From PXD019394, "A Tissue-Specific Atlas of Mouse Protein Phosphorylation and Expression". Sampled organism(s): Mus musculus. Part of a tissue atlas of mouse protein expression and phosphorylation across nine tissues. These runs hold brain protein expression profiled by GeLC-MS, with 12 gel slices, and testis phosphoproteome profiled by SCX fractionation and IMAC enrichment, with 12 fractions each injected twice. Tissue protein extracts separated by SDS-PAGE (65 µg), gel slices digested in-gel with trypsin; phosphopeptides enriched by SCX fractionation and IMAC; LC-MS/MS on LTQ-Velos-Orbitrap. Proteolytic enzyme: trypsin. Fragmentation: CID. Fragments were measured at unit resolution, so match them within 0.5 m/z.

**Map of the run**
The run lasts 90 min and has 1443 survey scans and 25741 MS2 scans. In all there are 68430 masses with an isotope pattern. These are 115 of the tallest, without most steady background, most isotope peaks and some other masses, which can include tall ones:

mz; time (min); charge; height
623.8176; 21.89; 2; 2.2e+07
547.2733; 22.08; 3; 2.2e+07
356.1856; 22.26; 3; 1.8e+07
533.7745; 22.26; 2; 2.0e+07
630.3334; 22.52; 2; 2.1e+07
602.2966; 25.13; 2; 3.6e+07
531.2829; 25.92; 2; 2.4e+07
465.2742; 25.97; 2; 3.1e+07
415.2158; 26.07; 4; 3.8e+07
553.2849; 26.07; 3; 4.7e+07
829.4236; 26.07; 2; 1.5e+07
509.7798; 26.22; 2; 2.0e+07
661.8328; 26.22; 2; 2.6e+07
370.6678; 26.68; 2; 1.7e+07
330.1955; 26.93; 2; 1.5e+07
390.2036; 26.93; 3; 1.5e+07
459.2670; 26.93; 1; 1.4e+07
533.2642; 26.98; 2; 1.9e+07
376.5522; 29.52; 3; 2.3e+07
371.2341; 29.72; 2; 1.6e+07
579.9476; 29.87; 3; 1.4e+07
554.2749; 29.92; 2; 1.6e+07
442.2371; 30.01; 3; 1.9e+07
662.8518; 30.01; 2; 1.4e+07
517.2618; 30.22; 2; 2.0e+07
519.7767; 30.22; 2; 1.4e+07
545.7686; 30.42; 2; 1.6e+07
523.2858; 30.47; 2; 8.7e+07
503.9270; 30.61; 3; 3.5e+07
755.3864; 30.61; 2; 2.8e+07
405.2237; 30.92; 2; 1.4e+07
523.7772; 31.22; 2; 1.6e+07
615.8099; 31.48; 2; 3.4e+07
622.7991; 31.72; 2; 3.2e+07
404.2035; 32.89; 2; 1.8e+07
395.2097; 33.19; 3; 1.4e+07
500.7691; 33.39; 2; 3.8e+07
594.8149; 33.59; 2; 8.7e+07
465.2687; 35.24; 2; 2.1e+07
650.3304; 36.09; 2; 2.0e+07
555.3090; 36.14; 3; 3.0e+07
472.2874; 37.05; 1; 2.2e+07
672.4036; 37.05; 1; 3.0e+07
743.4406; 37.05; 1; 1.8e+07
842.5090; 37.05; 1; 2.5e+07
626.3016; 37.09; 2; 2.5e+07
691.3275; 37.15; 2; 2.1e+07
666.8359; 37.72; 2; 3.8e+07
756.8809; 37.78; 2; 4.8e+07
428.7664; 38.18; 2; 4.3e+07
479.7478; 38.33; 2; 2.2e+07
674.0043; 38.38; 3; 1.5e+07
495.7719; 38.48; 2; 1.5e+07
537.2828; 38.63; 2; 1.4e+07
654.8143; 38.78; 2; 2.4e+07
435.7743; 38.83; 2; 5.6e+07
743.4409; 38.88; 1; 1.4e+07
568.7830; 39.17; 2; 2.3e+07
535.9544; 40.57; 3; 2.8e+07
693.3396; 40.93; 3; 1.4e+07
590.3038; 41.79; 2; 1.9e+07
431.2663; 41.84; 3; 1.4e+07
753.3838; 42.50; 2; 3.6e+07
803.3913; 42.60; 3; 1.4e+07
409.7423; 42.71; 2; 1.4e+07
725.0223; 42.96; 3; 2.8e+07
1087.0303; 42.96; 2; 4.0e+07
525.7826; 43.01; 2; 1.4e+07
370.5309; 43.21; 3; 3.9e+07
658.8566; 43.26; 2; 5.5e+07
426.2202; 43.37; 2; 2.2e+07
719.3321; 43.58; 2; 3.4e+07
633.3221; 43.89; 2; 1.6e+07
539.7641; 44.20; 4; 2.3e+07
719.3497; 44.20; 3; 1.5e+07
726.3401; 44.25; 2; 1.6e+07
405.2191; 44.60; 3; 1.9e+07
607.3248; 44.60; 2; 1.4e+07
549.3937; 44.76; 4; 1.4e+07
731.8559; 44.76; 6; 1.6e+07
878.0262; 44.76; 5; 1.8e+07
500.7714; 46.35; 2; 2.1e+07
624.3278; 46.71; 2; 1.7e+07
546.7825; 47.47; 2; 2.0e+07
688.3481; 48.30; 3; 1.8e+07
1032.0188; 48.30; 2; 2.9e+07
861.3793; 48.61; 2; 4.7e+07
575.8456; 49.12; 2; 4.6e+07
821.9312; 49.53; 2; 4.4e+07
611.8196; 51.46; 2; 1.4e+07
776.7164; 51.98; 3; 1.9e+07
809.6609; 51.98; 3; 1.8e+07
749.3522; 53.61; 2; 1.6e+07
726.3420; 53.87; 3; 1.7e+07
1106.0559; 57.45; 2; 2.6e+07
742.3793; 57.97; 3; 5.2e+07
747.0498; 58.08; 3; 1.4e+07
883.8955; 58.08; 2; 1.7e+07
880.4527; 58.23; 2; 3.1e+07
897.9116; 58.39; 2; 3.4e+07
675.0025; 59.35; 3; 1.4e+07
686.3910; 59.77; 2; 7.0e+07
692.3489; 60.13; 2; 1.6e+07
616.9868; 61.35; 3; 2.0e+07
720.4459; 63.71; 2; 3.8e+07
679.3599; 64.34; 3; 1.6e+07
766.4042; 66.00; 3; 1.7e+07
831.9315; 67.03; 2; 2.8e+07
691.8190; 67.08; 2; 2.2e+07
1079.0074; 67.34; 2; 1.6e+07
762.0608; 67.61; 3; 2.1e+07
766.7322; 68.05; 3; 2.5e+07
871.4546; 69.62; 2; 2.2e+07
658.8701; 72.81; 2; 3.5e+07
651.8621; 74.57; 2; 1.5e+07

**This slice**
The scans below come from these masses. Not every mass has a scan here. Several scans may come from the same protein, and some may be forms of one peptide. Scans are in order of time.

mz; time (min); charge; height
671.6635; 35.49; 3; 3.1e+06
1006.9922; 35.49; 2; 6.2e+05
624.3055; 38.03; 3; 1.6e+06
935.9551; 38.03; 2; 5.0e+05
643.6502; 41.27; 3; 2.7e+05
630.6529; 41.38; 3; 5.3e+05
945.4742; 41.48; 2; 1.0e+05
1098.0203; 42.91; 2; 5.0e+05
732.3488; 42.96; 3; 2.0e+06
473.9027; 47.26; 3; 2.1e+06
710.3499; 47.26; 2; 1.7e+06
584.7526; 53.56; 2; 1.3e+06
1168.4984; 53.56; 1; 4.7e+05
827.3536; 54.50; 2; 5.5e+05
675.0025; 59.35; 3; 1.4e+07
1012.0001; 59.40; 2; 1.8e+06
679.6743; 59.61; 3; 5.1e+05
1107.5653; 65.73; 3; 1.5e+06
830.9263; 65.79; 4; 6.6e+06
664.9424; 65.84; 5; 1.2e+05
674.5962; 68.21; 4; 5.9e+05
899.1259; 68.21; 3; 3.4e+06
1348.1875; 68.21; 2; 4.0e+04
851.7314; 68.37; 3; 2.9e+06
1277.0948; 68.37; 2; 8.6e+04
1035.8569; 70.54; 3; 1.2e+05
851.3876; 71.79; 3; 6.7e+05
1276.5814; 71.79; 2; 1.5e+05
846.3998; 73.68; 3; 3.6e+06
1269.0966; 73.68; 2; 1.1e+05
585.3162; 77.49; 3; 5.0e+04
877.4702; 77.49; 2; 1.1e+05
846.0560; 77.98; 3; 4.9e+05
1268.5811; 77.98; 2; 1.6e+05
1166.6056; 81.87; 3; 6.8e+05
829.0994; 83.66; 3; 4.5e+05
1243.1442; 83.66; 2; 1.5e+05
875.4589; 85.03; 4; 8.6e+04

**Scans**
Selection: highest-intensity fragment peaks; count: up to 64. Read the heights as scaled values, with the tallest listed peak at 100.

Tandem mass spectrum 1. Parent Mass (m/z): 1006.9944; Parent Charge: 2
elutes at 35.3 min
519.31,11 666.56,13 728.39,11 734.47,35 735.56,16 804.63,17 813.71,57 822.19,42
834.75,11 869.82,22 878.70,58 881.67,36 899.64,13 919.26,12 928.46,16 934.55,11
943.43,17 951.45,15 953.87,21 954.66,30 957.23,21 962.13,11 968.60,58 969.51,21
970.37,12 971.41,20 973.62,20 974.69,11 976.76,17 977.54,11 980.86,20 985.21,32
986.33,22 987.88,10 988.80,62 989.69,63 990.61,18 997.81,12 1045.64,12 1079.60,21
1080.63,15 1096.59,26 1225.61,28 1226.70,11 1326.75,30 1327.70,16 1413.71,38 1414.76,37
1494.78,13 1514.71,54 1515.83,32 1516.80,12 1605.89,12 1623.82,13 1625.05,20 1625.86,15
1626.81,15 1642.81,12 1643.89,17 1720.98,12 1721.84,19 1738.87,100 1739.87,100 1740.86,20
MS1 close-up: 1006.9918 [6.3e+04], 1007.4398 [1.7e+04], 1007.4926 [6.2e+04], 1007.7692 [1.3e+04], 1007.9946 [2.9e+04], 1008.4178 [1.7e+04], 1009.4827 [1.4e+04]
Best match: TGVIQTSTEQSFSKEDQK (prob. 0.99)
Labelled peaks: y4 at 519.31 | y6 at 734.47 | y6 isotope at 735.56 | y14++ at 822.19 | y15++ at 878.70 | y7 at 881.67 | y8-NH3 at 951.45 | y8 at 968.60 | y8 isotope at 969.51 | b10 at 1045.64 | y9 at 1096.59 | y10 at 1225.61 | y10 isotope at 1226.70 | y11 at 1326.75 | y11 isotope at 1327.70 | y12 at 1413.71 | y12 isotope at 1414.76 | b14 at 1494.78 | y13 at 1514.71 | y13 isotope at 1515.83 | b15-H2O at 1605.89 | b15 at 1623.82 | y14 at 1642.81 | b16-NH3 at 1721.84 | b16 at 1738.87 | b16 isotope at 1739.87

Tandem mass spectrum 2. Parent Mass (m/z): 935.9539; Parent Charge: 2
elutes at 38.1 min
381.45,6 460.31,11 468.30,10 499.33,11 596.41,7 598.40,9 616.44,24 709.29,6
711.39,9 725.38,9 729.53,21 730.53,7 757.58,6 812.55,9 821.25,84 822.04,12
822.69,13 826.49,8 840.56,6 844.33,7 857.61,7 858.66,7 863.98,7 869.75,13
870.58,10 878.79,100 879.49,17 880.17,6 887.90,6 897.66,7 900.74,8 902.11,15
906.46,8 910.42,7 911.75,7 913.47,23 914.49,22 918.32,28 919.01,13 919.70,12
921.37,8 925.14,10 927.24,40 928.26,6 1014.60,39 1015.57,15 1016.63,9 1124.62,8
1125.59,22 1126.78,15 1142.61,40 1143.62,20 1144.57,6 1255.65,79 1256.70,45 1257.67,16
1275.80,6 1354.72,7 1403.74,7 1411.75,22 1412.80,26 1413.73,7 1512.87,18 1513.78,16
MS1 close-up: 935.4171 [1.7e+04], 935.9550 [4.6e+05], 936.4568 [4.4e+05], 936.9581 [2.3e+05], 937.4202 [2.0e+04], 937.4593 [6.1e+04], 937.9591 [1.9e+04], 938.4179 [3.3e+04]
Best match: DDKTGVIQTSTEQSFSK (prob. 0.99)
Labelled peaks: y3 at 381.45 | b4 at 460.31 | y4 at 468.30 | b5-H2O at 499.33 | y5 at 596.41 | b6-H2O at 598.40 | b6 at 616.44 | b7-H2O at 711.39 | y6 at 725.38 | b7 at 729.53 | b7 isotope at 730.53 | y15++ at 821.25 | y7 at 826.49 | b8-NH3 at 840.56 | b8 at 857.61 | y16-H2O++ at 869.75 | y16++ at 878.79 | y8 at 913.47 | precursor-H2O++ at 927.24 | y9 at 1014.60 | y9 isotope at 1015.57 | y10-H2O at 1124.62 | y10-NH3 at 1125.59 | y10-NH3 isotope at 1126.78 | y10 at 1142.61 | y10 isotope at 1143.62 | y11 at 1255.65 | y11 isotope at 1256.70 | b12 at 1275.80 | y12 at 1354.72 | b13 at 1403.74 | y13 at 1411.75 | y14 at 1512.87 | y14 isotope at 1513.78

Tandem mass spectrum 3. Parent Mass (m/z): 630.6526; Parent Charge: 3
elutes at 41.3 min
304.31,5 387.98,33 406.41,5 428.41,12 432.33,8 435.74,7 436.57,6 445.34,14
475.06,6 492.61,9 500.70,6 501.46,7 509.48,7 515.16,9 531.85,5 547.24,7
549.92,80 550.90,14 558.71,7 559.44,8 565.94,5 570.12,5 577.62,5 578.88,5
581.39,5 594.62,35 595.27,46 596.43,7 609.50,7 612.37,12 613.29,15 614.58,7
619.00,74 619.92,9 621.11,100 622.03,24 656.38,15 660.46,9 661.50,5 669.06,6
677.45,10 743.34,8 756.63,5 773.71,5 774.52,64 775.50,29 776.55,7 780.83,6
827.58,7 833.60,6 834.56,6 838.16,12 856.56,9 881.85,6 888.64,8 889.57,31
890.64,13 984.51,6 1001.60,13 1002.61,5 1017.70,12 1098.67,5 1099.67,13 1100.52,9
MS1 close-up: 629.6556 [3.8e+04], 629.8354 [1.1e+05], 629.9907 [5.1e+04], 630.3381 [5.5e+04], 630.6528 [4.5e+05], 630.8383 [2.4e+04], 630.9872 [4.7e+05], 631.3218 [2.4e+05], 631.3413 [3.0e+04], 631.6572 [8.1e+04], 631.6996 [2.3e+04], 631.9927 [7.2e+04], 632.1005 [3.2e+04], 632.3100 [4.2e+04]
Best match: QSDDKVSLQDPSALATSK (prob. 0.99)
Labelled peaks: y8++ at 387.98 | y4 at 406.41 | y9++ at 445.34 | y10++ at 509.48 | b10-H2O++ at 549.92 | y11++ at 565.94 | y12++ at 609.50 | b6-NH3 at 656.38 | y7-NH3 at 660.46 | y7-NH3 isotope at 661.50 | y7 at 677.45 | b7-NH3 or b14++ at 743.34 | y8 at 774.52 | y8 isotope at 775.50 | y16++ at 838.16 | b8-NH3 at 856.56 | y9 at 889.57 | y9 isotope at 890.64 | b9 at 1001.60 | b9 isotope at 1002.61 | y10 at 1017.70

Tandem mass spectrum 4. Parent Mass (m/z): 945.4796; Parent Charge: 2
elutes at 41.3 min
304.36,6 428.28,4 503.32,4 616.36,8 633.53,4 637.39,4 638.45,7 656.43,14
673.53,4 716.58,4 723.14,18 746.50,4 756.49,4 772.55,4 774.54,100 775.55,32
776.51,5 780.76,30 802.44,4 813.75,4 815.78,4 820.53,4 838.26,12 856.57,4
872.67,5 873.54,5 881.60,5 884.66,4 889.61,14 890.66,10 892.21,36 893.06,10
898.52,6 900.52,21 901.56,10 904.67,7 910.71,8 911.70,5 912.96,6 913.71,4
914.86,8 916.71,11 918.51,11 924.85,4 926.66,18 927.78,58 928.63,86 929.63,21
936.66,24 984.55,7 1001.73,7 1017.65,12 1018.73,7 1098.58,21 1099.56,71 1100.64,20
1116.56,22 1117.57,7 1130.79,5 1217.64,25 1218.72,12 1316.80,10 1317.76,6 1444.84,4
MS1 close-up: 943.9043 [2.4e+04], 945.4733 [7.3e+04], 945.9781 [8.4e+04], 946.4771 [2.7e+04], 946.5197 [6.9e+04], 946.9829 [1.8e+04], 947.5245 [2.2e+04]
Same neutral mass as scan 3, at another charge and at about the same time. Shared peaks include scan 3's y8, y9, y10 and y16++.
Best match: QSDDKVSLQDPSALATSK (prob. 0.99)
Labelled peaks: b4-H2O at 428.28 | b6-NH3 at 656.43 | b6 at 673.53 | y14++ at 723.14 | y8-H2O at 756.49 | y8 at 774.54 | y8 isotope at 775.55 | y15++ at 780.76 | y16++ at 838.26 | b8-NH3 at 856.57 | b8 at 873.54 | y17++ at 881.60 | y9 at 889.61 | y9 isotope at 890.66 | precursor-H2O++ at 936.66 | b9-NH3 at 984.55 | y10 at 1017.65 | y10 isotope at 1018.73 | b10-H2O at 1098.58 | b10-NH3 at 1099.56 | b10-NH3 isotope at 1100.64 | b10 at 1116.56 | b10 isotope at 1117.57 | y11 at 1130.79 | y12 at 1217.64 | y12 isotope at 1218.72 | y13 at 1316.80 | y13 isotope at 1317.76 | y14 at 1444.84

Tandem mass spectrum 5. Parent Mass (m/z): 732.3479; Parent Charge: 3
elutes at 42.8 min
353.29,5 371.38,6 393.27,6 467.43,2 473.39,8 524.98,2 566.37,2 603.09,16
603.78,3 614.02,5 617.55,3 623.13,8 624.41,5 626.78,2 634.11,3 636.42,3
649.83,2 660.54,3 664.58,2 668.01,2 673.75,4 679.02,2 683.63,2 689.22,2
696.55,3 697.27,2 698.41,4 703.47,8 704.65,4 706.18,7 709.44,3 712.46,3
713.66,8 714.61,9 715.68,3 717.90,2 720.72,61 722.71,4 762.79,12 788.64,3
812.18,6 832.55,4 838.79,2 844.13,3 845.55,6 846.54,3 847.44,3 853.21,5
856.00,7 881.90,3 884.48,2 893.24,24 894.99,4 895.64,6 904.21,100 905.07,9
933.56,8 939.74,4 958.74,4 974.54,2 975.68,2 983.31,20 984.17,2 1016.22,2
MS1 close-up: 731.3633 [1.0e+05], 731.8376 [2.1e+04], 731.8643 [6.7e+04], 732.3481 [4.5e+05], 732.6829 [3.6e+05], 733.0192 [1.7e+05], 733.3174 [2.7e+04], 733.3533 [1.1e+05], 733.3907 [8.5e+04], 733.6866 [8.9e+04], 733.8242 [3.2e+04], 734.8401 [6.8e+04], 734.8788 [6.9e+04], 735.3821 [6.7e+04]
Best match: ETSAPSVQEPTLTETEPQTK plus a sodium ion in place of a proton (+21.982 Da), site not determined (prob. 0.90)
Labelled peaks: y4 at 473.39 | y11++ or b12-H2O++ at 623.13 | y6 at 703.47 | y6 isotope at 704.65 | y13++ at 762.79 | y7 at 832.55 | y16++ at 904.21 | y8 at 933.56 | y18++ at 983.31

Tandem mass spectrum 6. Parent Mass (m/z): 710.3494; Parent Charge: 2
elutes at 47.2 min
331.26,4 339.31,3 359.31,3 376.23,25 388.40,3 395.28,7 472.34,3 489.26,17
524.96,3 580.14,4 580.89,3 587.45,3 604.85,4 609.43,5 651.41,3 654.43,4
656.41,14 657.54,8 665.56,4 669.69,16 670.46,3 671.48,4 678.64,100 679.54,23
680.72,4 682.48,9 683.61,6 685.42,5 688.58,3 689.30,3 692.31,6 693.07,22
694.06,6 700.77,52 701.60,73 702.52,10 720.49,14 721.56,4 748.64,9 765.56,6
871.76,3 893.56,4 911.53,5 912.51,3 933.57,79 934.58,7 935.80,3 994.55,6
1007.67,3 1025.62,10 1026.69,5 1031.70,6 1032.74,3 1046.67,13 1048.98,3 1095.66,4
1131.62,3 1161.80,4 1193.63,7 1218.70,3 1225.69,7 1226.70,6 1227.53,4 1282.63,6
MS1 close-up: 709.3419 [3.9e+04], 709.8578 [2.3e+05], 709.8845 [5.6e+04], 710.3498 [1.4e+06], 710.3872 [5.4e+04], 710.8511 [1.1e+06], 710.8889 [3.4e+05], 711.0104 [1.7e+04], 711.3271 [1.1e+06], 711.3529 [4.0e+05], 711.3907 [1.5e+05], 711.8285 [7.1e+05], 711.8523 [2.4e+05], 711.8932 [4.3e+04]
Best match: HGGSFTLPLDTM(ox)K (prob. 0.99)
Labelled peaks: b4 at 339.31 | y3 at 395.28 | b6 at 587.45 | b7-H2O at 682.48 | precursor-H2O++ at 701.60 | y6 at 720.49 | y6 isotope at 721.56 | b10-H2O at 1007.67 | b10 at 1025.62 | b10 isotope at 1026.69 | y11 at 1225.69 | y11 isotope at 1226.70 | y12 at 1282.63

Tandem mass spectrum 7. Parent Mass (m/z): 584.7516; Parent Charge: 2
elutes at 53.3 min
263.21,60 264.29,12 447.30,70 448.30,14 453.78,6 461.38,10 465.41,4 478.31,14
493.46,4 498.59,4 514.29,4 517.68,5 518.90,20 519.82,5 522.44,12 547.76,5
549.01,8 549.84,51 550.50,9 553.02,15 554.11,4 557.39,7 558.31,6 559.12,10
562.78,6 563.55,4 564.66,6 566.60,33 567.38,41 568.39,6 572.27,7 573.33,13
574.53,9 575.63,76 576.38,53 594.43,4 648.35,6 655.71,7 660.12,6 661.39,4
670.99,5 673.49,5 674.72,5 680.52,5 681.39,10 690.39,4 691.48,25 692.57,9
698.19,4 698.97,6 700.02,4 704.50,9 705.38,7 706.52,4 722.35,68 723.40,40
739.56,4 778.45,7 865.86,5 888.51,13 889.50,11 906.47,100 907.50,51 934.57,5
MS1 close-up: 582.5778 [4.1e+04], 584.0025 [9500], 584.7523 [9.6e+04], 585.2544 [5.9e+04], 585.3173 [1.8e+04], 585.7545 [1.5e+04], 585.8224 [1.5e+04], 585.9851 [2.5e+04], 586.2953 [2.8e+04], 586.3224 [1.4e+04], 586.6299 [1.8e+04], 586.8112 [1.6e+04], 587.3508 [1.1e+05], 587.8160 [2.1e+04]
Best match: QFDSPM(ox)PSPF (prob. 0.99)
Labelled peaks: y2 at 263.21 | y4 at 447.30 | y4 isotope at 448.30 | b4-NH3 at 461.38 | b4 at 478.31 | b5-H2O at 557.39 | precursor-H2O++ at 575.63 | y5 at 594.43 | y6-H2O at 673.49 | y6 at 691.48 | y6 isotope at 692.57 | b6 at 722.35 | b6 isotope at 723.40 | y7 at 778.45 | b8-H2O at 888.51 | b8 at 906.47 | b8 isotope at 907.50

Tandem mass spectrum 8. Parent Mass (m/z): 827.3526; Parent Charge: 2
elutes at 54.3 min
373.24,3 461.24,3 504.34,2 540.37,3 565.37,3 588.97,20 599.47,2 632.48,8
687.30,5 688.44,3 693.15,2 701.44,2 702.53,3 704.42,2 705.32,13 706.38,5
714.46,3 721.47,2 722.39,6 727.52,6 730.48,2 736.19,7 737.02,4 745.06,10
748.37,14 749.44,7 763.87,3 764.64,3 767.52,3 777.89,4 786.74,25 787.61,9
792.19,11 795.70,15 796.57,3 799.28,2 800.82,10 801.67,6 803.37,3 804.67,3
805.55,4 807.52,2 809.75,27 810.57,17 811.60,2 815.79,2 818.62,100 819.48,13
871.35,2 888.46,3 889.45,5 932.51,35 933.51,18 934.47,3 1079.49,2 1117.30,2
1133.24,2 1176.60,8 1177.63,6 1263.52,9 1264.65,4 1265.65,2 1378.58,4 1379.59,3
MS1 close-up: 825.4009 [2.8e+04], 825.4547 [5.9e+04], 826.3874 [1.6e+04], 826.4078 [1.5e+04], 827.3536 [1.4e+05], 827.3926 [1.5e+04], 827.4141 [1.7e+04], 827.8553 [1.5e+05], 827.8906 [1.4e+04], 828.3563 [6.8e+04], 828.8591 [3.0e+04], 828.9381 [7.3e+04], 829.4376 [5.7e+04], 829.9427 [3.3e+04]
Relative to scan 7, the neutral mass is about 485.20 Da heavier. Recurring here: that scan's b6. Shifted by that mass: scan 7's y2 to 748.37 (y7 here), y4 to 932.51 (y9 here), y5 to 1079.49 (y10 here), y6 to 1176.60 (y11 here), y7 to 1263.52 (y12 here).
Best match: QFDSPM(ox)PSPFHGGSF (prob. 0.99)
Labelled peaks: b3-H2O at 373.24 | b4-NH3 at 461.24 | y5 at 504.34 | y10++ at 540.37 | y11++ at 588.97 | y12++ at 632.48 | b6-H2O at 704.42 | b6-NH3 at 705.32 | b6-NH3 isotope at 706.38 | b6 at 722.39 | y7-H2O at 730.48 | b14++ at 745.06 | y7 at 748.37 | y7 isotope at 749.44 | precursor-H2O++ at 818.62 | b8-H2O at 888.46 | b8-NH3 at 889.45 | y9 at 932.51 | y9 isotope at 933.51 | y10 at 1079.49 | y11 at 1176.60 | y11 isotope at 1177.63 | y12 at 1263.52 | y12 isotope at 1264.65 | y13 at 1378.58 | y13 isotope at 1379.59

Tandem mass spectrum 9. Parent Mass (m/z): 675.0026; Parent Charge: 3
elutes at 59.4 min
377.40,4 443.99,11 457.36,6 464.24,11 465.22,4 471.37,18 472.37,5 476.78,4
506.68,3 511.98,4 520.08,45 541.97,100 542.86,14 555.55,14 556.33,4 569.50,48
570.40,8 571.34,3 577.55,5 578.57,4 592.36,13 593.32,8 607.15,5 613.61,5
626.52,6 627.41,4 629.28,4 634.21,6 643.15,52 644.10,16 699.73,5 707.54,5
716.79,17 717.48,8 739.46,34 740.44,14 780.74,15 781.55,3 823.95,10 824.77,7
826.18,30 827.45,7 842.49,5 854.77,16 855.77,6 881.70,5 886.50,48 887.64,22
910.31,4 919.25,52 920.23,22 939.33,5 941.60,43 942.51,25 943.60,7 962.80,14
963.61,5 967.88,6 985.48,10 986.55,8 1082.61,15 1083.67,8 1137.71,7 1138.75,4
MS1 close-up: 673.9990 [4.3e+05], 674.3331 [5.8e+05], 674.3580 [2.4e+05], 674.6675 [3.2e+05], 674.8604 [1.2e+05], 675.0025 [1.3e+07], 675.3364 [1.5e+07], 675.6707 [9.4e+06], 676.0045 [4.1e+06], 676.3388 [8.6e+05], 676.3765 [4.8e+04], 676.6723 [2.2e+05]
Best match: VSEGPRPFAPVFFQSDDK (prob. 0.99)
Labelled peaks: y3 at 377.40 | y7++ at 443.99 | y4 at 464.24 | y4 isotope at 465.22 | b9++ at 471.37 | b10++ at 520.08 | y9++ at 541.97 | b11++ at 569.50 | y10++ at 577.55 | y5 at 592.36 | b6 at 626.52 | b12++ at 643.15 | b13++ at 716.79 | y6 at 739.46 | y6 isotope at 740.44 | b14++ at 780.74 | b15++ at 823.95 | y14++ at 826.18 | a8 at 842.49 | y15++ at 854.77 | b16++ at 881.70 | y7 at 886.50 | y7 isotope at 887.64 | y16++ at 919.25 | b9 at 941.60 | b9 isotope at 942.51 | y17++ at 962.80 | y8 at 985.48 | y8 isotope at 986.55 | y9 at 1082.61 | y9 isotope at 1083.67 | b11 at 1137.71 | b11 isotope at 1138.75

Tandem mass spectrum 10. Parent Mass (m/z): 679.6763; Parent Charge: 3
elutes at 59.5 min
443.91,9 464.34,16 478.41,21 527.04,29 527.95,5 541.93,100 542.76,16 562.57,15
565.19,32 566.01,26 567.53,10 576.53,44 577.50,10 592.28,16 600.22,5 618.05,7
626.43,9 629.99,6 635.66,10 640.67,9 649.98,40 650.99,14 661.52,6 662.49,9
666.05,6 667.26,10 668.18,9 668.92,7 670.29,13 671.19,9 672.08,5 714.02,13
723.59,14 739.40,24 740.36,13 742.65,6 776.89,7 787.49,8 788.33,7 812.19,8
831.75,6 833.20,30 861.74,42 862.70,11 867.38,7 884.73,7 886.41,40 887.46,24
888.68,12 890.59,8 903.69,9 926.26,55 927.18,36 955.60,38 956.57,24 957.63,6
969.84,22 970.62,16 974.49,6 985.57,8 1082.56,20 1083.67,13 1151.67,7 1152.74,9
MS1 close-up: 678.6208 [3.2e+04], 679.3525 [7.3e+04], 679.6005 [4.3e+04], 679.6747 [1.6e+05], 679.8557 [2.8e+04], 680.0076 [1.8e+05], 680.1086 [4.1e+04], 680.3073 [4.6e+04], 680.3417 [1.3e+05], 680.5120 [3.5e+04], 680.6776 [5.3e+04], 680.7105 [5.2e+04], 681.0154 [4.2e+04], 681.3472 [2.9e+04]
Relative to scan 9, this peptide measures about 14.02 Da heavier. Shared peaks include that scan's y4, y5, y6, y7, y7++, y8, y9 and y9++. Shifted by that mass, divided by the ion's charge: scan 9's b9 to 955.60, b9++ to 478.41, b10++ to 527.04, b11 to 1151.67, b11++ to 576.53.
Best match: VSEGPR(me)PFAPVFFQSDDK (prob. 0.80)
Labelled peaks: y7++ at 443.91 | y4 at 464.34 | b9++ at 478.41 | b10++ at 527.04 | y9++ at 541.93 | b11-H2O++ at 567.53 | b11++ at 576.53 | y5 at 592.28 | b12++ at 649.98 | b13++ at 723.59 | y6 at 739.40 | y6 isotope at 740.36 | b14++ at 787.49 | y14++ at 833.20 | y15++ at 861.74 | y7 at 886.41 | y7 isotope at 887.46 | y16++ at 926.26 | b9 at 955.60 | b9 isotope at 956.57 | y17++ at 969.84 | y8 at 985.57 | y9 at 1082.56 | y9 isotope at 1083.67 | b11 at 1151.67

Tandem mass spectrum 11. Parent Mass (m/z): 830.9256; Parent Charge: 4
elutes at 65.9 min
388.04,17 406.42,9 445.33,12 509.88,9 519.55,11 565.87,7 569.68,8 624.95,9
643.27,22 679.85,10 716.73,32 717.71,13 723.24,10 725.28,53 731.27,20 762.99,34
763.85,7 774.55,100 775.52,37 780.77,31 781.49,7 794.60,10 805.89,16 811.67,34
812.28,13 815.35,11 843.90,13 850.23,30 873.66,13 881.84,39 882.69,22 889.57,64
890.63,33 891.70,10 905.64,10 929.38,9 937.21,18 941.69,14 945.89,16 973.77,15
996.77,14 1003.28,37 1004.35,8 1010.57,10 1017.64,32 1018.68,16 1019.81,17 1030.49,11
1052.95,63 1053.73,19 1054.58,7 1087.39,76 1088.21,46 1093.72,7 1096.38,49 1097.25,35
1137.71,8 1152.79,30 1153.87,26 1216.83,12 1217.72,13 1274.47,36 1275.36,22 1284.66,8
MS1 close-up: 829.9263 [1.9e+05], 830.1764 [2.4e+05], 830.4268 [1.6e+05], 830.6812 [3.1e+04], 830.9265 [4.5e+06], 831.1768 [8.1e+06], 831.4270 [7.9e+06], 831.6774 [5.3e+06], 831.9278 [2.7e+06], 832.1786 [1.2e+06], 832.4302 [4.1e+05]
Against scan 9, the neutral mass is about 1297.69 Da heavier. Recurring here: scan 9's b9, b11, b11++, b12++ and b13++.
Best match: VSEGPRPFAPVFFQSDDKVSLQDPSALATSK (prob. 0.99)
Labelled peaks: y8++ at 388.04 | y4 at 406.42 | y9++ at 445.33 | y5 at 519.55 | y11++ at 565.87 | b11++ at 569.68 | b12++ at 643.27 | b13++ at 716.73 | b20+++ at 731.27 | y8 at 774.55 | y8 isotope at 775.52 | y15++ or b14++ at 780.77 | b22+++ at 811.67 | y17++ or b16++ at 881.84 | y9 at 889.57 | y9 isotope at 890.63 | b9 at 941.69 | y18++ at 945.89 | b18++ at 1003.28 | y10 at 1017.64 | y10 isotope at 1018.68 | b19++ at 1052.95 | b20++ at 1096.38 | b11 at 1137.71 | b21++ at 1152.79 | b22++ at 1216.83 | y12 at 1217.72 | b23++ at 1274.47 | b12 at 1284.66

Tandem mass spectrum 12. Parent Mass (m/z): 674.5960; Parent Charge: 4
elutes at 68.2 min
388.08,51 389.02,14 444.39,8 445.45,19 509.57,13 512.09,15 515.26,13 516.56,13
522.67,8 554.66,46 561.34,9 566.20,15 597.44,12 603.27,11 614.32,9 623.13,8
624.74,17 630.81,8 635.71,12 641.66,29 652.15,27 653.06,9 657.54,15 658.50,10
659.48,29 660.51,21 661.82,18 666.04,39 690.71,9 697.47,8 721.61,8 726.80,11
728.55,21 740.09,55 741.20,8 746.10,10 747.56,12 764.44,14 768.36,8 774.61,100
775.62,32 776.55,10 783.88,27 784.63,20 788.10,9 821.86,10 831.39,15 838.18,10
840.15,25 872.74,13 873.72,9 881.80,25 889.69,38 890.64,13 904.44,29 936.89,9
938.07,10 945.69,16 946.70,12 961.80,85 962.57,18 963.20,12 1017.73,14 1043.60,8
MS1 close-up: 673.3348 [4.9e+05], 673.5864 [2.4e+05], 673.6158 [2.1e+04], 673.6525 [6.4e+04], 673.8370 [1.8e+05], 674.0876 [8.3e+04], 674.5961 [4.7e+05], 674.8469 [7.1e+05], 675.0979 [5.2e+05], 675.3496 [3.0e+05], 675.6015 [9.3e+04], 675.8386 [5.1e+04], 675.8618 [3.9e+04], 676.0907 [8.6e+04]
Relative to scan 11, the neutral mass is about 625.32 Da lighter. Shared peaks include scan 11's y8, y8++, y9, y10 and y18++. Moved by the same mass, divided by the ion's charge: scan 11's b18++ to 690.71 (b12++ here), b19++ to 740.09 (b13++ here), b21++ to 840.15 (b15++ here), b23++ to 961.80 (b17++ here).
Best match: PFAPVFFQSDDKVSLQDPSALATSK (prob. 0.90)
Labelled peaks: y8++ at 388.08 | b12++ at 690.71 | b13++ at 740.09 | y8 at 774.61 | y8 isotope at 775.62 | y16++ at 838.18 | b15++ at 840.15 | y17++ at 881.80 | y9 at 889.69 | y9 isotope at 890.64 | y18++ at 945.69 | b17++ at 961.80 | y10 at 1017.73

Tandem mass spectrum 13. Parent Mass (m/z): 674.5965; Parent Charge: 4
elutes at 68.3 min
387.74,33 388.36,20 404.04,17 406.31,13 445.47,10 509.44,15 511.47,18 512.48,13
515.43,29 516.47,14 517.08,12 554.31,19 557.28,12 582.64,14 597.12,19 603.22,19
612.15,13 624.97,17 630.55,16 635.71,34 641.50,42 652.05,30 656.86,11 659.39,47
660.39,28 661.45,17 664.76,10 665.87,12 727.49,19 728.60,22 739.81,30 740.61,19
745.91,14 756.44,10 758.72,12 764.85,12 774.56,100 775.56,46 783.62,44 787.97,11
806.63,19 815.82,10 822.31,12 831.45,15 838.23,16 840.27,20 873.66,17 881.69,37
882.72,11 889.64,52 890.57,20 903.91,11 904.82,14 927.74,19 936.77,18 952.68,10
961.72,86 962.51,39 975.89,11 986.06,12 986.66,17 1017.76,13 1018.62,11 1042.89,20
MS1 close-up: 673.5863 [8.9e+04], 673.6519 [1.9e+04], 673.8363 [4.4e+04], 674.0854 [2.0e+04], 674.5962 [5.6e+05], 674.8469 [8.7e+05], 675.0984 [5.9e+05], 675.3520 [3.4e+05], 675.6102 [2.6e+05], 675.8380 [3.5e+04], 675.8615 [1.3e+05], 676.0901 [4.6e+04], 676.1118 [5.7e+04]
Same precursor as scan 12 and at about the same time. Recurring here: scan 12's b15++, b17++, y8, y8++, y9, y10, y16++ and y17++.
Best match: PFAPVFFQSDDKVSLQDPSALATSK (prob. 0.90)
Labelled peaks: y8++ at 387.74 | y4 at 406.31 | b13++ at 739.81 | y8 at 774.56 | y8 isotope at 775.56 | b14++ at 783.62 | b7 at 806.63 | y16++ at 838.23 | b15++ at 840.27 | y17++ at 881.69 | y9 at 889.64 | y9 isotope at 890.57 | b17++ at 961.72 | y10 at 1017.76

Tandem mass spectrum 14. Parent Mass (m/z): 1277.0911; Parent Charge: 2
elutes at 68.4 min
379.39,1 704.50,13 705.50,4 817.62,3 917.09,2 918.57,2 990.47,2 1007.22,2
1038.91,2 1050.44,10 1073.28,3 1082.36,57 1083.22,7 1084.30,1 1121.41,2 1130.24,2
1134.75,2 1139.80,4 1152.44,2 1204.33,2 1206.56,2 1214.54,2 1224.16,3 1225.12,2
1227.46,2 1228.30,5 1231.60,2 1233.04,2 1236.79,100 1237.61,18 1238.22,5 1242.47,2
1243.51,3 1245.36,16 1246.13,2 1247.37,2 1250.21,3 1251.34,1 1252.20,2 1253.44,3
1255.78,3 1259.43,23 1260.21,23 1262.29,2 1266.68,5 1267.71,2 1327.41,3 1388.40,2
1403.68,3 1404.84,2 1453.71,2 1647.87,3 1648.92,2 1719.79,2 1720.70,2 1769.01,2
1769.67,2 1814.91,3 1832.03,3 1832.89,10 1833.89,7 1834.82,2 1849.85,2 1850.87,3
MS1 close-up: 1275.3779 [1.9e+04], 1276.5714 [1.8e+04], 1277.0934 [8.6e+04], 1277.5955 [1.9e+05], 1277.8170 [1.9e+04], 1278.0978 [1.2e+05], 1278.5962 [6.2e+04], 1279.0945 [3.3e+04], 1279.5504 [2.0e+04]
Relative to scan 8, this peptide measures about 899.48 Da heavier. Moved by the same mass, divided by the ion's charge: that scan's y5 to 1403.68 (y13 here), y7 to 1647.87 (y15 here), y12++ to 1082.36 (y20++ here).
Best match: QFDSPM(ox)PSPFHGGSFTLPLDTMK (prob. 0.99)
Labelled peaks: y6 at 704.50 | y7 at 817.62 | y8 at 918.57 | y20++ at 1082.36 | y21++ at 1139.80 | a11 at 1259.43 | y12 at 1266.68 | y12 isotope at 1267.71 | y13 at 1403.68 | y13 isotope at 1404.84 | y15 at 1647.87 | y15 isotope at 1648.92 | y17-NH3 at 1814.91 | b17-NH3 at 1832.89 | b17-NH3 isotope at 1833.89 | b17 at 1849.85

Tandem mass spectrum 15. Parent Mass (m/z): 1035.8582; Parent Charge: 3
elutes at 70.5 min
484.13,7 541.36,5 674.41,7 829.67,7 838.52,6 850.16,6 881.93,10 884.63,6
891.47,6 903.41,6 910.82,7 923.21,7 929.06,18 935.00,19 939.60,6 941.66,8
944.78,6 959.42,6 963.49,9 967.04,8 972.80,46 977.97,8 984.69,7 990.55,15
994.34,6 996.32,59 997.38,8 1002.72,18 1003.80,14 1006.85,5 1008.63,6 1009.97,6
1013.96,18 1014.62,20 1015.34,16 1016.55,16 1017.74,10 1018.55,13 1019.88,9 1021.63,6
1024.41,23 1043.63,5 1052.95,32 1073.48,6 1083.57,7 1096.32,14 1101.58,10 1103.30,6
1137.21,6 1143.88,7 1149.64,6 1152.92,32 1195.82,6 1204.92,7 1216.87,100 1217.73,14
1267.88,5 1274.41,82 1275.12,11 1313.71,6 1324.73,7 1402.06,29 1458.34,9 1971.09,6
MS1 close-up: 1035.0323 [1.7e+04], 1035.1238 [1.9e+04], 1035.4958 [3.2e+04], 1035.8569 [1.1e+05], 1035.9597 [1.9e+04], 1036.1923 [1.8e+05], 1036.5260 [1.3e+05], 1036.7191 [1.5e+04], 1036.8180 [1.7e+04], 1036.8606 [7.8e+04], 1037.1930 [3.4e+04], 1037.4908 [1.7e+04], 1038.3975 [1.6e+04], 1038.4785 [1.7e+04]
Relative to scan 11, this peptide measures about 215.12 Da lighter. Recurring here: that scan's b9, b19++, b20++, b21++, b22++ and b23++. Moved by the same mass: that scan's y9 to 674.41 (y7 here).
Best match: VSEGPRPFAPVFFQSDDKVSLQDPSALAT (prob. 0.90)
Labelled peaks: y6-H2O at 541.36 | y7 at 674.41 | b16++ at 881.93 | b26+++ at 935.00 | b9 at 941.66 | b27+++ at 972.80 | b28+++ at 996.32 | y10 or b18++ at 1002.72 | b10-NH3 at 1021.63 | b19-H2O++ at 1043.63 | b19++ at 1052.95 | b20++ at 1096.32 | y11 at 1101.58 | b21++ at 1152.92 | b22++ at 1216.87 | b23++ at 1274.41 | b24-H2O++ at 1313.71 | b26++ at 1402.06 | b27++ at 1458.34

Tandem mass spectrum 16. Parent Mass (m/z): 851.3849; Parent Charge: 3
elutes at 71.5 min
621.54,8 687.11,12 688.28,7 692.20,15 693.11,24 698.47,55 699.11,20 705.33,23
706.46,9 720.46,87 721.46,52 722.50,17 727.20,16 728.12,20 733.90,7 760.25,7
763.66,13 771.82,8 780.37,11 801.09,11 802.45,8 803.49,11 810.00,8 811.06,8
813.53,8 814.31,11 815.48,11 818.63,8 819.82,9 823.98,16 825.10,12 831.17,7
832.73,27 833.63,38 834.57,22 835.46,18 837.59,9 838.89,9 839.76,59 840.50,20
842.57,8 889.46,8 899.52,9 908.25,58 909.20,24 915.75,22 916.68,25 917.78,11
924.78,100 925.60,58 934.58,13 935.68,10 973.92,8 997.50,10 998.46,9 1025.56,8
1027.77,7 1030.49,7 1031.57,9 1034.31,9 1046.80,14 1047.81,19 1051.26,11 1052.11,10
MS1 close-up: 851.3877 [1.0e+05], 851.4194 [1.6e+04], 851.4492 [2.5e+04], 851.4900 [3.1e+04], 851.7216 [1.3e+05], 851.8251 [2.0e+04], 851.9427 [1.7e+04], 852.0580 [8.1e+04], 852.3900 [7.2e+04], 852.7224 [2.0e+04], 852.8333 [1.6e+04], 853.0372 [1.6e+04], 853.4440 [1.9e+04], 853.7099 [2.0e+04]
Best match: (pyro)-QFDSPM(ox)PSPFHGGSFTLPLDTM(ox)K (prob. 0.90)
Labelled peaks: b13++ at 693.11 | y19+++ at 698.47 | b6 at 705.33 | b6 isotope at 706.46 | y6 at 720.46 | y6 isotope at 721.46 | b7 at 802.45 | b15++ at 810.00 | y15++ at 832.73 | y7 at 833.63 | y7 isotope at 834.57 | b8 at 889.46 | y17++ at 924.78 | y8 at 934.58 | y8 isotope at 935.68 | y19++ at 1046.80

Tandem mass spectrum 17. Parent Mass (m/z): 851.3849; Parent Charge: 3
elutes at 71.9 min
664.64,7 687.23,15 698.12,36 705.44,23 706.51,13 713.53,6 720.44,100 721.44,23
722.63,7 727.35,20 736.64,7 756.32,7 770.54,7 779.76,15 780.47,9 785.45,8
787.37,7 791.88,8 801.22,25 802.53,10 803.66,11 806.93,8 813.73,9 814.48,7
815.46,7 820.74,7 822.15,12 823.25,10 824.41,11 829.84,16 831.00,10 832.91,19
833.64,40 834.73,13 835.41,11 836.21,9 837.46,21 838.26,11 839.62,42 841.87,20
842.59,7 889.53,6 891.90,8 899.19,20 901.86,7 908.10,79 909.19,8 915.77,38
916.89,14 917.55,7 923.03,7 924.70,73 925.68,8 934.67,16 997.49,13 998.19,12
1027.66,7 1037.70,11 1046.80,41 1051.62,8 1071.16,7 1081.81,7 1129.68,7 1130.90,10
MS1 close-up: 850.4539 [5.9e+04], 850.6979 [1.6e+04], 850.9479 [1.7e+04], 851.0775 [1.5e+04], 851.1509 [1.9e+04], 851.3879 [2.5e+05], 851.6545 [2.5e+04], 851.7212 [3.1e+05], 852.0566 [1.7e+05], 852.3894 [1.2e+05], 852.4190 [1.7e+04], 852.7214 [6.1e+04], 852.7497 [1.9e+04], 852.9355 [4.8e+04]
The same precursor as scan 16 and at about the same time. Recurring here: scan 16's b8, y6, y7, y8, y15++, y17++, y19++ and y19+++.
Best match: (pyro)-QFDSPM(ox)PSPFHGGSFTLPLDTM(ox)K (prob. 0.99)
Labelled peaks: b12++ at 664.64 | y19+++ at 698.12 | b6 at 705.44 | b6 isotope at 706.51 | y6 at 720.44 | y6 isotope at 721.44 | b14++ at 736.64 | b7-NH3 at 785.45 | b7 at 802.53 | y15++ at 832.91 | y7 at 833.64 | y7 isotope at 834.73 | b8 at 889.53 | b17-H2O++ at 908.10 | y17++ at 924.70 | y8 at 934.67 | y18++ at 998.19 | y19++ at 1046.80

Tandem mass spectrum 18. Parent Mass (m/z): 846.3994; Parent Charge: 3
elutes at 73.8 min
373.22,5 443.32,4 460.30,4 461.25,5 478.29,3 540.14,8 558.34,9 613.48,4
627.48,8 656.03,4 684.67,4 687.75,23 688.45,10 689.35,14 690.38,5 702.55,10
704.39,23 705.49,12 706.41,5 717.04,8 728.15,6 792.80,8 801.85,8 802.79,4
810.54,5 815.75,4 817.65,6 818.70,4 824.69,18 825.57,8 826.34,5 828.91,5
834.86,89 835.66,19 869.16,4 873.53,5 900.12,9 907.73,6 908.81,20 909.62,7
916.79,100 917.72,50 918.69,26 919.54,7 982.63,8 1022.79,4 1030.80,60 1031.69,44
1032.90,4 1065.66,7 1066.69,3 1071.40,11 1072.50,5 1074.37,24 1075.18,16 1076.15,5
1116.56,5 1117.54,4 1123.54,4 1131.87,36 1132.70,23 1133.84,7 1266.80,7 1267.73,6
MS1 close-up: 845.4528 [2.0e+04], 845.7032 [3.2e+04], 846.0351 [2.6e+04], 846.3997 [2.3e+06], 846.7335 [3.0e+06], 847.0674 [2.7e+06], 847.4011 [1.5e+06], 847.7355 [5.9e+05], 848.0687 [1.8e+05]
Against scan 14, this peptide measures about 15.99 Da lighter. Shared peaks include that scan's y6 and y12. Moved by the same mass, divided by the ion's charge: scan 14's y20++ to 1074.37, y21++ to 1131.87.
Best match: QFDSPMPSPFHGGSFTLPLDTMK (prob. 0.99)
Labelled peaks: b3-H2O at 373.22 | b4-NH3 at 461.25 | b4 at 478.29 | b5-NH3 at 558.34 | y19+++ at 687.75 | b6-NH3 at 689.35 | b6-NH3 isotope at 690.38 | y13++ at 702.55 | y6 at 704.39 | y6 isotope at 705.49 | b15++ at 810.54 | y15++ at 824.69 | b17-H2O++ or b17-NH3++ at 908.81 | y17++ at 916.79 | y19++ at 1030.80 | y9 at 1065.66 | y9 isotope at 1066.69 | b20-H2O++ or b20-NH3++ at 1071.40 | y20++ at 1074.37 | b10-H2O at 1116.56 | y21++ at 1131.87 | y12 at 1266.80 | y12 isotope at 1267.73

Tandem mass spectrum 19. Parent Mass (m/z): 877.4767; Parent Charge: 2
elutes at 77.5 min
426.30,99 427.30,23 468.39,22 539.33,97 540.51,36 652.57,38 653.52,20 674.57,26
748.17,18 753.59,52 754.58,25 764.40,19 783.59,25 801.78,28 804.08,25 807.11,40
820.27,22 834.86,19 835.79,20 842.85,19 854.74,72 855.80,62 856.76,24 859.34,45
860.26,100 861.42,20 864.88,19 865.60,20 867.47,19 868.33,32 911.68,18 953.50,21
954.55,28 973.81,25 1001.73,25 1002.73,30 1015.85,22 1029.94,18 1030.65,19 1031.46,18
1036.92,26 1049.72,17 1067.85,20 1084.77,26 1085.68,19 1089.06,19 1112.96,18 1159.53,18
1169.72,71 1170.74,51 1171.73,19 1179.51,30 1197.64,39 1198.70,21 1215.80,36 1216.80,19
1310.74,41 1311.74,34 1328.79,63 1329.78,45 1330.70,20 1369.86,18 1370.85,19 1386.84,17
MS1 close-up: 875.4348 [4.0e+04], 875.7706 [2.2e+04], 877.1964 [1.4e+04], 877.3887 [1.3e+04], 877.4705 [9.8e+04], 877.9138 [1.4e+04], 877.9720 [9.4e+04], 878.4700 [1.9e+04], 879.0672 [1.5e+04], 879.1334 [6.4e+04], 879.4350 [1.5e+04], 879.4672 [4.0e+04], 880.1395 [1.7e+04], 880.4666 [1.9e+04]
Best match: VADVSISEVTTLLGNVH (prob. 0.99)
Labelled peaks: y4 at 426.30 | y4 isotope at 427.30 | y5 at 539.33 | y5 isotope at 540.51 | y6 at 652.57 | y6 isotope at 653.52 | y7 at 753.59 | y7 isotope at 754.58 | b8-H2O or y15-H2O++ at 783.59 | y8 at 854.74 | precursor-H2O++ at 868.33 | y9 at 953.50 | b10 at 1001.73 | b11-H2O at 1084.77 | b11-H2O isotope at 1085.68 | y11 at 1169.72 | y11 isotope at 1170.74 | b12 at 1215.80 | b12 isotope at 1216.80 | b13 at 1328.79 | b13 isotope at 1329.78 | y13 at 1369.86 | y13 isotope at 1370.85

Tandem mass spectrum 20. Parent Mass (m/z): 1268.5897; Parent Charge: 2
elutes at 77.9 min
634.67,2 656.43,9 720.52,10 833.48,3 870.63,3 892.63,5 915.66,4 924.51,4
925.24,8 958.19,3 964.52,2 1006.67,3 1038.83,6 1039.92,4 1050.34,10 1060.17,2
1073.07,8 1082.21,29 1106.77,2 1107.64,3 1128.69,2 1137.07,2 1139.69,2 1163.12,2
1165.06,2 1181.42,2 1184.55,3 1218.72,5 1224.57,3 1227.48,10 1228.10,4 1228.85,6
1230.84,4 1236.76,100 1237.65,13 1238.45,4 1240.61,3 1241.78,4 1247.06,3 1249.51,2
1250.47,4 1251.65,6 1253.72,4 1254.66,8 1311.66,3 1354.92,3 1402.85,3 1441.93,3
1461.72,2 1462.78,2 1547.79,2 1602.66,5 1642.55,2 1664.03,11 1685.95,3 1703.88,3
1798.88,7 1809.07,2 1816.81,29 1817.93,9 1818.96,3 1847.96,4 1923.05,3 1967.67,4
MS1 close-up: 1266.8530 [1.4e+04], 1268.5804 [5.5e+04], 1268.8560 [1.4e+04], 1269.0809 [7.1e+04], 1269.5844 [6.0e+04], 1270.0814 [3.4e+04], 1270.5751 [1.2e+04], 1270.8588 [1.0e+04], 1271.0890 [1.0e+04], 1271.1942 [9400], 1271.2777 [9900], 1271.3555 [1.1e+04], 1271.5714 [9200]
Relative to scan 16, this peptide measures about 15.97 Da lighter. Shared peaks include scan 16's y6, y7 and y17++. Shifted by that mass, divided by the ion's charge: that scan's y19++ to 1038.83.
Best match: (pyro)-QFDSPMPSPFHGGSFTLPLDTM(ox)K (prob. 0.90)
Labelled peaks: b12++ at 656.43 | y6 at 720.52 | y7 at 833.48 | y17++ at 924.51 | y19++ at 1038.83 | y20++ at 1082.21 | y21++ at 1139.69 | b11-H2O at 1236.76 | b11 at 1254.66 | b12 at 1311.66 | y13-NH3 at 1402.85 | b15 at 1602.66 | y15 at 1664.03 | b16 at 1703.88 | b17-H2O at 1798.88 | b17 at 1816.81 | b17 isotope at 1817.93 | y17 at 1847.96

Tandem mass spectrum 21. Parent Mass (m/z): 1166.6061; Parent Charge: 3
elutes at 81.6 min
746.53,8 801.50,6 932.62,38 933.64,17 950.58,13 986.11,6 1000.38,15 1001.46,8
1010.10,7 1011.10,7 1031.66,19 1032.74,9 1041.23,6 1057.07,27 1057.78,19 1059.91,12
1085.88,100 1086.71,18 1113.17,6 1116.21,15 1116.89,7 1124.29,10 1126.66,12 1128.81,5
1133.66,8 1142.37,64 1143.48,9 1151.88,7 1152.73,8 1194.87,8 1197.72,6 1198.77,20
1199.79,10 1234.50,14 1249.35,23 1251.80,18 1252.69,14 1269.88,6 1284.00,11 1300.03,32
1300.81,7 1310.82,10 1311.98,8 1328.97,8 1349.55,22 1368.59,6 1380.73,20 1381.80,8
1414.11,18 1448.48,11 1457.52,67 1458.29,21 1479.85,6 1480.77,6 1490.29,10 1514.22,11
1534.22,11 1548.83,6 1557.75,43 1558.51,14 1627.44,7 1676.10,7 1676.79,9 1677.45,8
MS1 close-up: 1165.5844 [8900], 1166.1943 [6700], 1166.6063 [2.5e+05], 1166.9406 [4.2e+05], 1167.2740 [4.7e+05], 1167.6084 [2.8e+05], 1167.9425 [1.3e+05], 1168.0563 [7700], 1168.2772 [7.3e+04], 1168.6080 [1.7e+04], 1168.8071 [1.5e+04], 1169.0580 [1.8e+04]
Best match: VADVSISEVTTLLGNVHSPVVEGYVGENISGEVK (prob. 0.99)
Labelled peaks: y7 at 746.53 | b8 at 801.50 | y9 at 932.62 | y9 isotope at 933.64 | y18++ at 950.58 | y19++ at 1000.38 | b20++ at 1010.10 | y10 at 1031.66 | y10 isotope at 1032.74 | y20++ at 1057.07 | b21++ at 1059.91 | y21++ at 1085.88 | b22++ at 1124.29 | y22++ at 1142.37 | b23++ at 1152.73 | y11 at 1194.87 | b12-H2O at 1197.72 | y23++ at 1198.77 | b24++ at 1234.50 | y24++ at 1249.35 | y12 at 1251.80 | y12 isotope at 1252.69 | b25++ at 1284.00 | y25++ at 1300.03 | b13-H2O at 1310.82 | b13-H2O isotope at 1311.98 | b13 at 1328.97 | y26++ at 1349.55 | y13 at 1380.73 | y13 isotope at 1381.80 | y27++ at 1414.11 | y28-H2O++ at 1448.48 | y28++ at 1457.52 | y14 at 1479.85 | y14 isotope at 1480.77 | b29++ at 1490.29 | y29++ at 1514.22 | b30++ at 1534.22 | y30++ at 1557.75 | y16 at 1676.10 | b33++ at 1676.79

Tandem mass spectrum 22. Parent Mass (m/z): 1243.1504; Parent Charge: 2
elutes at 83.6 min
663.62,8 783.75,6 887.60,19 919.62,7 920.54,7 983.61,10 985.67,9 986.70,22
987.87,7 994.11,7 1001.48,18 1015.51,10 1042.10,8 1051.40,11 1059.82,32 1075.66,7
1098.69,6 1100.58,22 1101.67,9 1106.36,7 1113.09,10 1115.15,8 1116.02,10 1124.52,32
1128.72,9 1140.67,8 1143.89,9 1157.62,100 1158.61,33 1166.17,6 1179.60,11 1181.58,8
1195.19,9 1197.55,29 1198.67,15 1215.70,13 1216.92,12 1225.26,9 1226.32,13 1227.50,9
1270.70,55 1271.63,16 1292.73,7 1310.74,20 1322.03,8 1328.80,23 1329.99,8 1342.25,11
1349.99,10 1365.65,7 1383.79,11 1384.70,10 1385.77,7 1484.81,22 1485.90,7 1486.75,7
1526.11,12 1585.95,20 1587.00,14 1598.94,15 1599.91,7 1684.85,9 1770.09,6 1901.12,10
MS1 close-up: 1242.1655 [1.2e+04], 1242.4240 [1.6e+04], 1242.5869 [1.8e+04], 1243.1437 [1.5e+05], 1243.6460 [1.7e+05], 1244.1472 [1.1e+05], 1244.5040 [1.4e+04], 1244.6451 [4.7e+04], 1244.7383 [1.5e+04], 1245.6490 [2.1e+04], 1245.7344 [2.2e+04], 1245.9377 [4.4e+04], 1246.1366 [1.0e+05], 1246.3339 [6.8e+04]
Against scan 19, the neutral mass is about 731.35 Da heavier. The peaks in common include that scan's b10, b12 and b13. Moved by the same mass: scan 19's y4 to 1157.62 (y11 here), y5 to 1270.70 (y12 here), y6 to 1383.79 (y13 here), y7 to 1484.81 (y14 here), y8 to 1585.95 (y15 here).
Best match: VADVSISEVTTLLGNVHSPVVEGY (prob. 0.99)
Labelled peaks: y8 at 887.60 | b10-H2O at 983.61 | y9 at 986.70 | y9 isotope at 987.87 | b10 at 1001.48 | y20-H2O++ at 1042.10 | b21++ at 1059.82 | y10 at 1100.58 | y10 isotope at 1101.67 | b22-H2O++ at 1115.15 | b22++ at 1124.52 | y11-NH3 at 1140.67 | y11 at 1157.62 | y11 isotope at 1158.61 | b12 at 1215.70 | y12 at 1270.70 | y12 isotope at 1271.63 | b13-H2O at 1310.74 | b13 at 1328.80 | b13 isotope at 1329.99 | y13-H2O at 1365.65 | y13 at 1383.79 | y13 isotope at 1384.70 | b14 at 1385.77 | y14 at 1484.81 | y14 isotope at 1485.90 | y15 at 1585.95 | y15 isotope at 1587.00 | b16 at 1598.94 | b16 isotope at 1599.91 | y16 at 1684.85 | y18 at 1901.12

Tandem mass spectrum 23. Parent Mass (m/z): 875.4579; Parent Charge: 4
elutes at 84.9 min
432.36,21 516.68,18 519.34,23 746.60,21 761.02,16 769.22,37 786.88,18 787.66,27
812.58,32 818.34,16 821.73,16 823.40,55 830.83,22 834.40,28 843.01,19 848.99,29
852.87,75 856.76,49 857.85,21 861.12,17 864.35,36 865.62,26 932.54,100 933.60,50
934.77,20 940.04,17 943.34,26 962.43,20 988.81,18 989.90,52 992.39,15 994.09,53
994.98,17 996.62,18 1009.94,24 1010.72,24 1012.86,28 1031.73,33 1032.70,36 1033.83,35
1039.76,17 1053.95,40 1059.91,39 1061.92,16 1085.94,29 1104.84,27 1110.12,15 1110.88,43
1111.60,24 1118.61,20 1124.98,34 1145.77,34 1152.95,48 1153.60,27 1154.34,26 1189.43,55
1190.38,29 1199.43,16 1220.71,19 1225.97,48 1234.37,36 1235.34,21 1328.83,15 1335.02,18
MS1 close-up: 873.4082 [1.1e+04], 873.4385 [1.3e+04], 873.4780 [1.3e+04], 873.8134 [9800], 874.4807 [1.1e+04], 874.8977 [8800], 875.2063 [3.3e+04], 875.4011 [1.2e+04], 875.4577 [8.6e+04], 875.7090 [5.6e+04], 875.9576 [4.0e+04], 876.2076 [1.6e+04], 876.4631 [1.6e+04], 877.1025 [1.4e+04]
Best match: VADVSISEVTTLLGNVHSPVVEGYVGENISGEVK with an M+1 precursor (prob. 0.60); or VADVSISEVTTLLGN(deam)VHSPVVEGYVGENISGEVK (prob. 0.15); or VADVSISEVTTLLGNVHSPVVEGYVGEN(deam)ISGEVK (prob. 0.05)
Labelled peaks (top candidate): y4 at 432.36 | y5 at 519.34 | y7 at 746.60 | y9 at 932.54 | y9 isotope at 933.60 | b20++ or y29+++ at 1009.94 | y10 at 1031.73 | b21++ at 1059.91 | y21++ at 1085.94 | y32+++ at 1110.12 | b23++ at 1152.95 | b24++ at 1234.37 | b13 at 1328.83

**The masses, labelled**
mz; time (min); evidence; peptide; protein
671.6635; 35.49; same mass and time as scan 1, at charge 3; TGVIQTSTEQSFSKEDQK; Map2
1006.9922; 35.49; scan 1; TGVIQTSTEQSFSKEDQK; Map2
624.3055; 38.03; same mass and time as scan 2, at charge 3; DDKTGVIQTSTEQSFSK; Map2
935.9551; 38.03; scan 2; DDKTGVIQTSTEQSFSK; Map2
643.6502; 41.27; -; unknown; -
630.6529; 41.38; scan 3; QSDDKVSLQDPSALATSK; Map2
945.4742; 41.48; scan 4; QSDDKVSLQDPSALATSK; Map2
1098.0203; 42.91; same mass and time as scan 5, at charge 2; ETSAPSVQEPTLTETEPQTK with a sodium ion in place of a proton (+21.982 Da); the site is not settled; Map2
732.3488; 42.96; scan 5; ETSAPSVQEPTLTETEPQTK + a sodium ion in place of a proton (+21.982 Da) (site open); Map2
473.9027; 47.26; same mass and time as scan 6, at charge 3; HGGSFTLPLDTM(ox)K; Map2
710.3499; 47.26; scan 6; HGGSFTLPLDTM(ox)K; Map2
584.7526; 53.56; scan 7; QFDSPM(ox)PSPF; Map2
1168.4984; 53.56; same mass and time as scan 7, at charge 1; QFDSPM(ox)PSPF; Map2
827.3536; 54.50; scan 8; QFDSPM(ox)PSPFHGGSF; Map2
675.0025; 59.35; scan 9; VSEGPRPFAPVFFQSDDK; Map2
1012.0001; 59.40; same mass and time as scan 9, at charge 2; VSEGPRPFAPVFFQSDDK; Map2
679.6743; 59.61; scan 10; VSEGPR(me)PFAPVFFQSDDK (uncertain); Map2, if the peptide is right
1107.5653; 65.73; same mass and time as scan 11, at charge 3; VSEGPRPFAPVFFQSDDKVSLQDPSALATSK; Map2
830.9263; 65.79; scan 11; VSEGPRPFAPVFFQSDDKVSLQDPSALATSK; Map2
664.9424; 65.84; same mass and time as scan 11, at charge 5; VSEGPRPFAPVFFQSDDKVSLQDPSALATSK; Map2
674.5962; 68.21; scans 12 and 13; PFAPVFFQSDDKVSLQDPSALATSK; Map2
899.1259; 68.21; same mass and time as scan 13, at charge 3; PFAPVFFQSDDKVSLQDPSALATSK; Map2
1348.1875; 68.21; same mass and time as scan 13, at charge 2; PFAPVFFQSDDKVSLQDPSALATSK; Map2
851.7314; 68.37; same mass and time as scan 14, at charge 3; QFDSPM(ox)PSPFHGGSFTLPLDTMK; Map2
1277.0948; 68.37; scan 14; QFDSPM(ox)PSPFHGGSFTLPLDTMK; Map2
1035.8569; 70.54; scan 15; VSEGPRPFAPVFFQSDDKVSLQDPSALAT; Map2
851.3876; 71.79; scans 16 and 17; (pyro)-QFDSPM(ox)PSPFHGGSFTLPLDTM(ox)K; Map2
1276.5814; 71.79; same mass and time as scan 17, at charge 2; (pyro)-QFDSPM(ox)PSPFHGGSFTLPLDTM(ox)K; Map2
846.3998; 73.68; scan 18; QFDSPMPSPFHGGSFTLPLDTMK; Map2
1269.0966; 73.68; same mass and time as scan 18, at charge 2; QFDSPMPSPFHGGSFTLPLDTMK; Map2
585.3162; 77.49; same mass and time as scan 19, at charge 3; VADVSISEVTTLLGNVH; Map2
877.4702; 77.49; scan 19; VADVSISEVTTLLGNVH; Map2
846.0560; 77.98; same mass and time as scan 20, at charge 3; (pyro)-QFDSPMPSPFHGGSFTLPLDTM(ox)K; Map2
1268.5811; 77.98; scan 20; (pyro)-QFDSPMPSPFHGGSFTLPLDTM(ox)K; Map2
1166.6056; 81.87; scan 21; VADVSISEVTTLLGNVHSPVVEGYVGENISGEVK; Map2
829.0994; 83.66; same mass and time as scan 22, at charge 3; VADVSISEVTTLLGNVHSPVVEGY; Map2
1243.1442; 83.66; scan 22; VADVSISEVTTLLGNVHSPVVEGY; Map2
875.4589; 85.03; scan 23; VADVSISEVTTLLGNVHSPVVEGYVGENISGEVK with an M+1 precursor (modification uncertain); Map2

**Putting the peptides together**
- Scans 1, 2, 3, 4, 5, 6, 7, 8, 9, 11, 12, 13, 14, 15, 16, 17, 18, 19, 20, 21, 22 and 23: 15 peptides of Microtubule-associated protein 2 (Map2, P20357). These scans cover residues 306-328, 332-362, 378-411, 420-439 and 463-483 of its 1828 residues. Scan 10 may belong here too.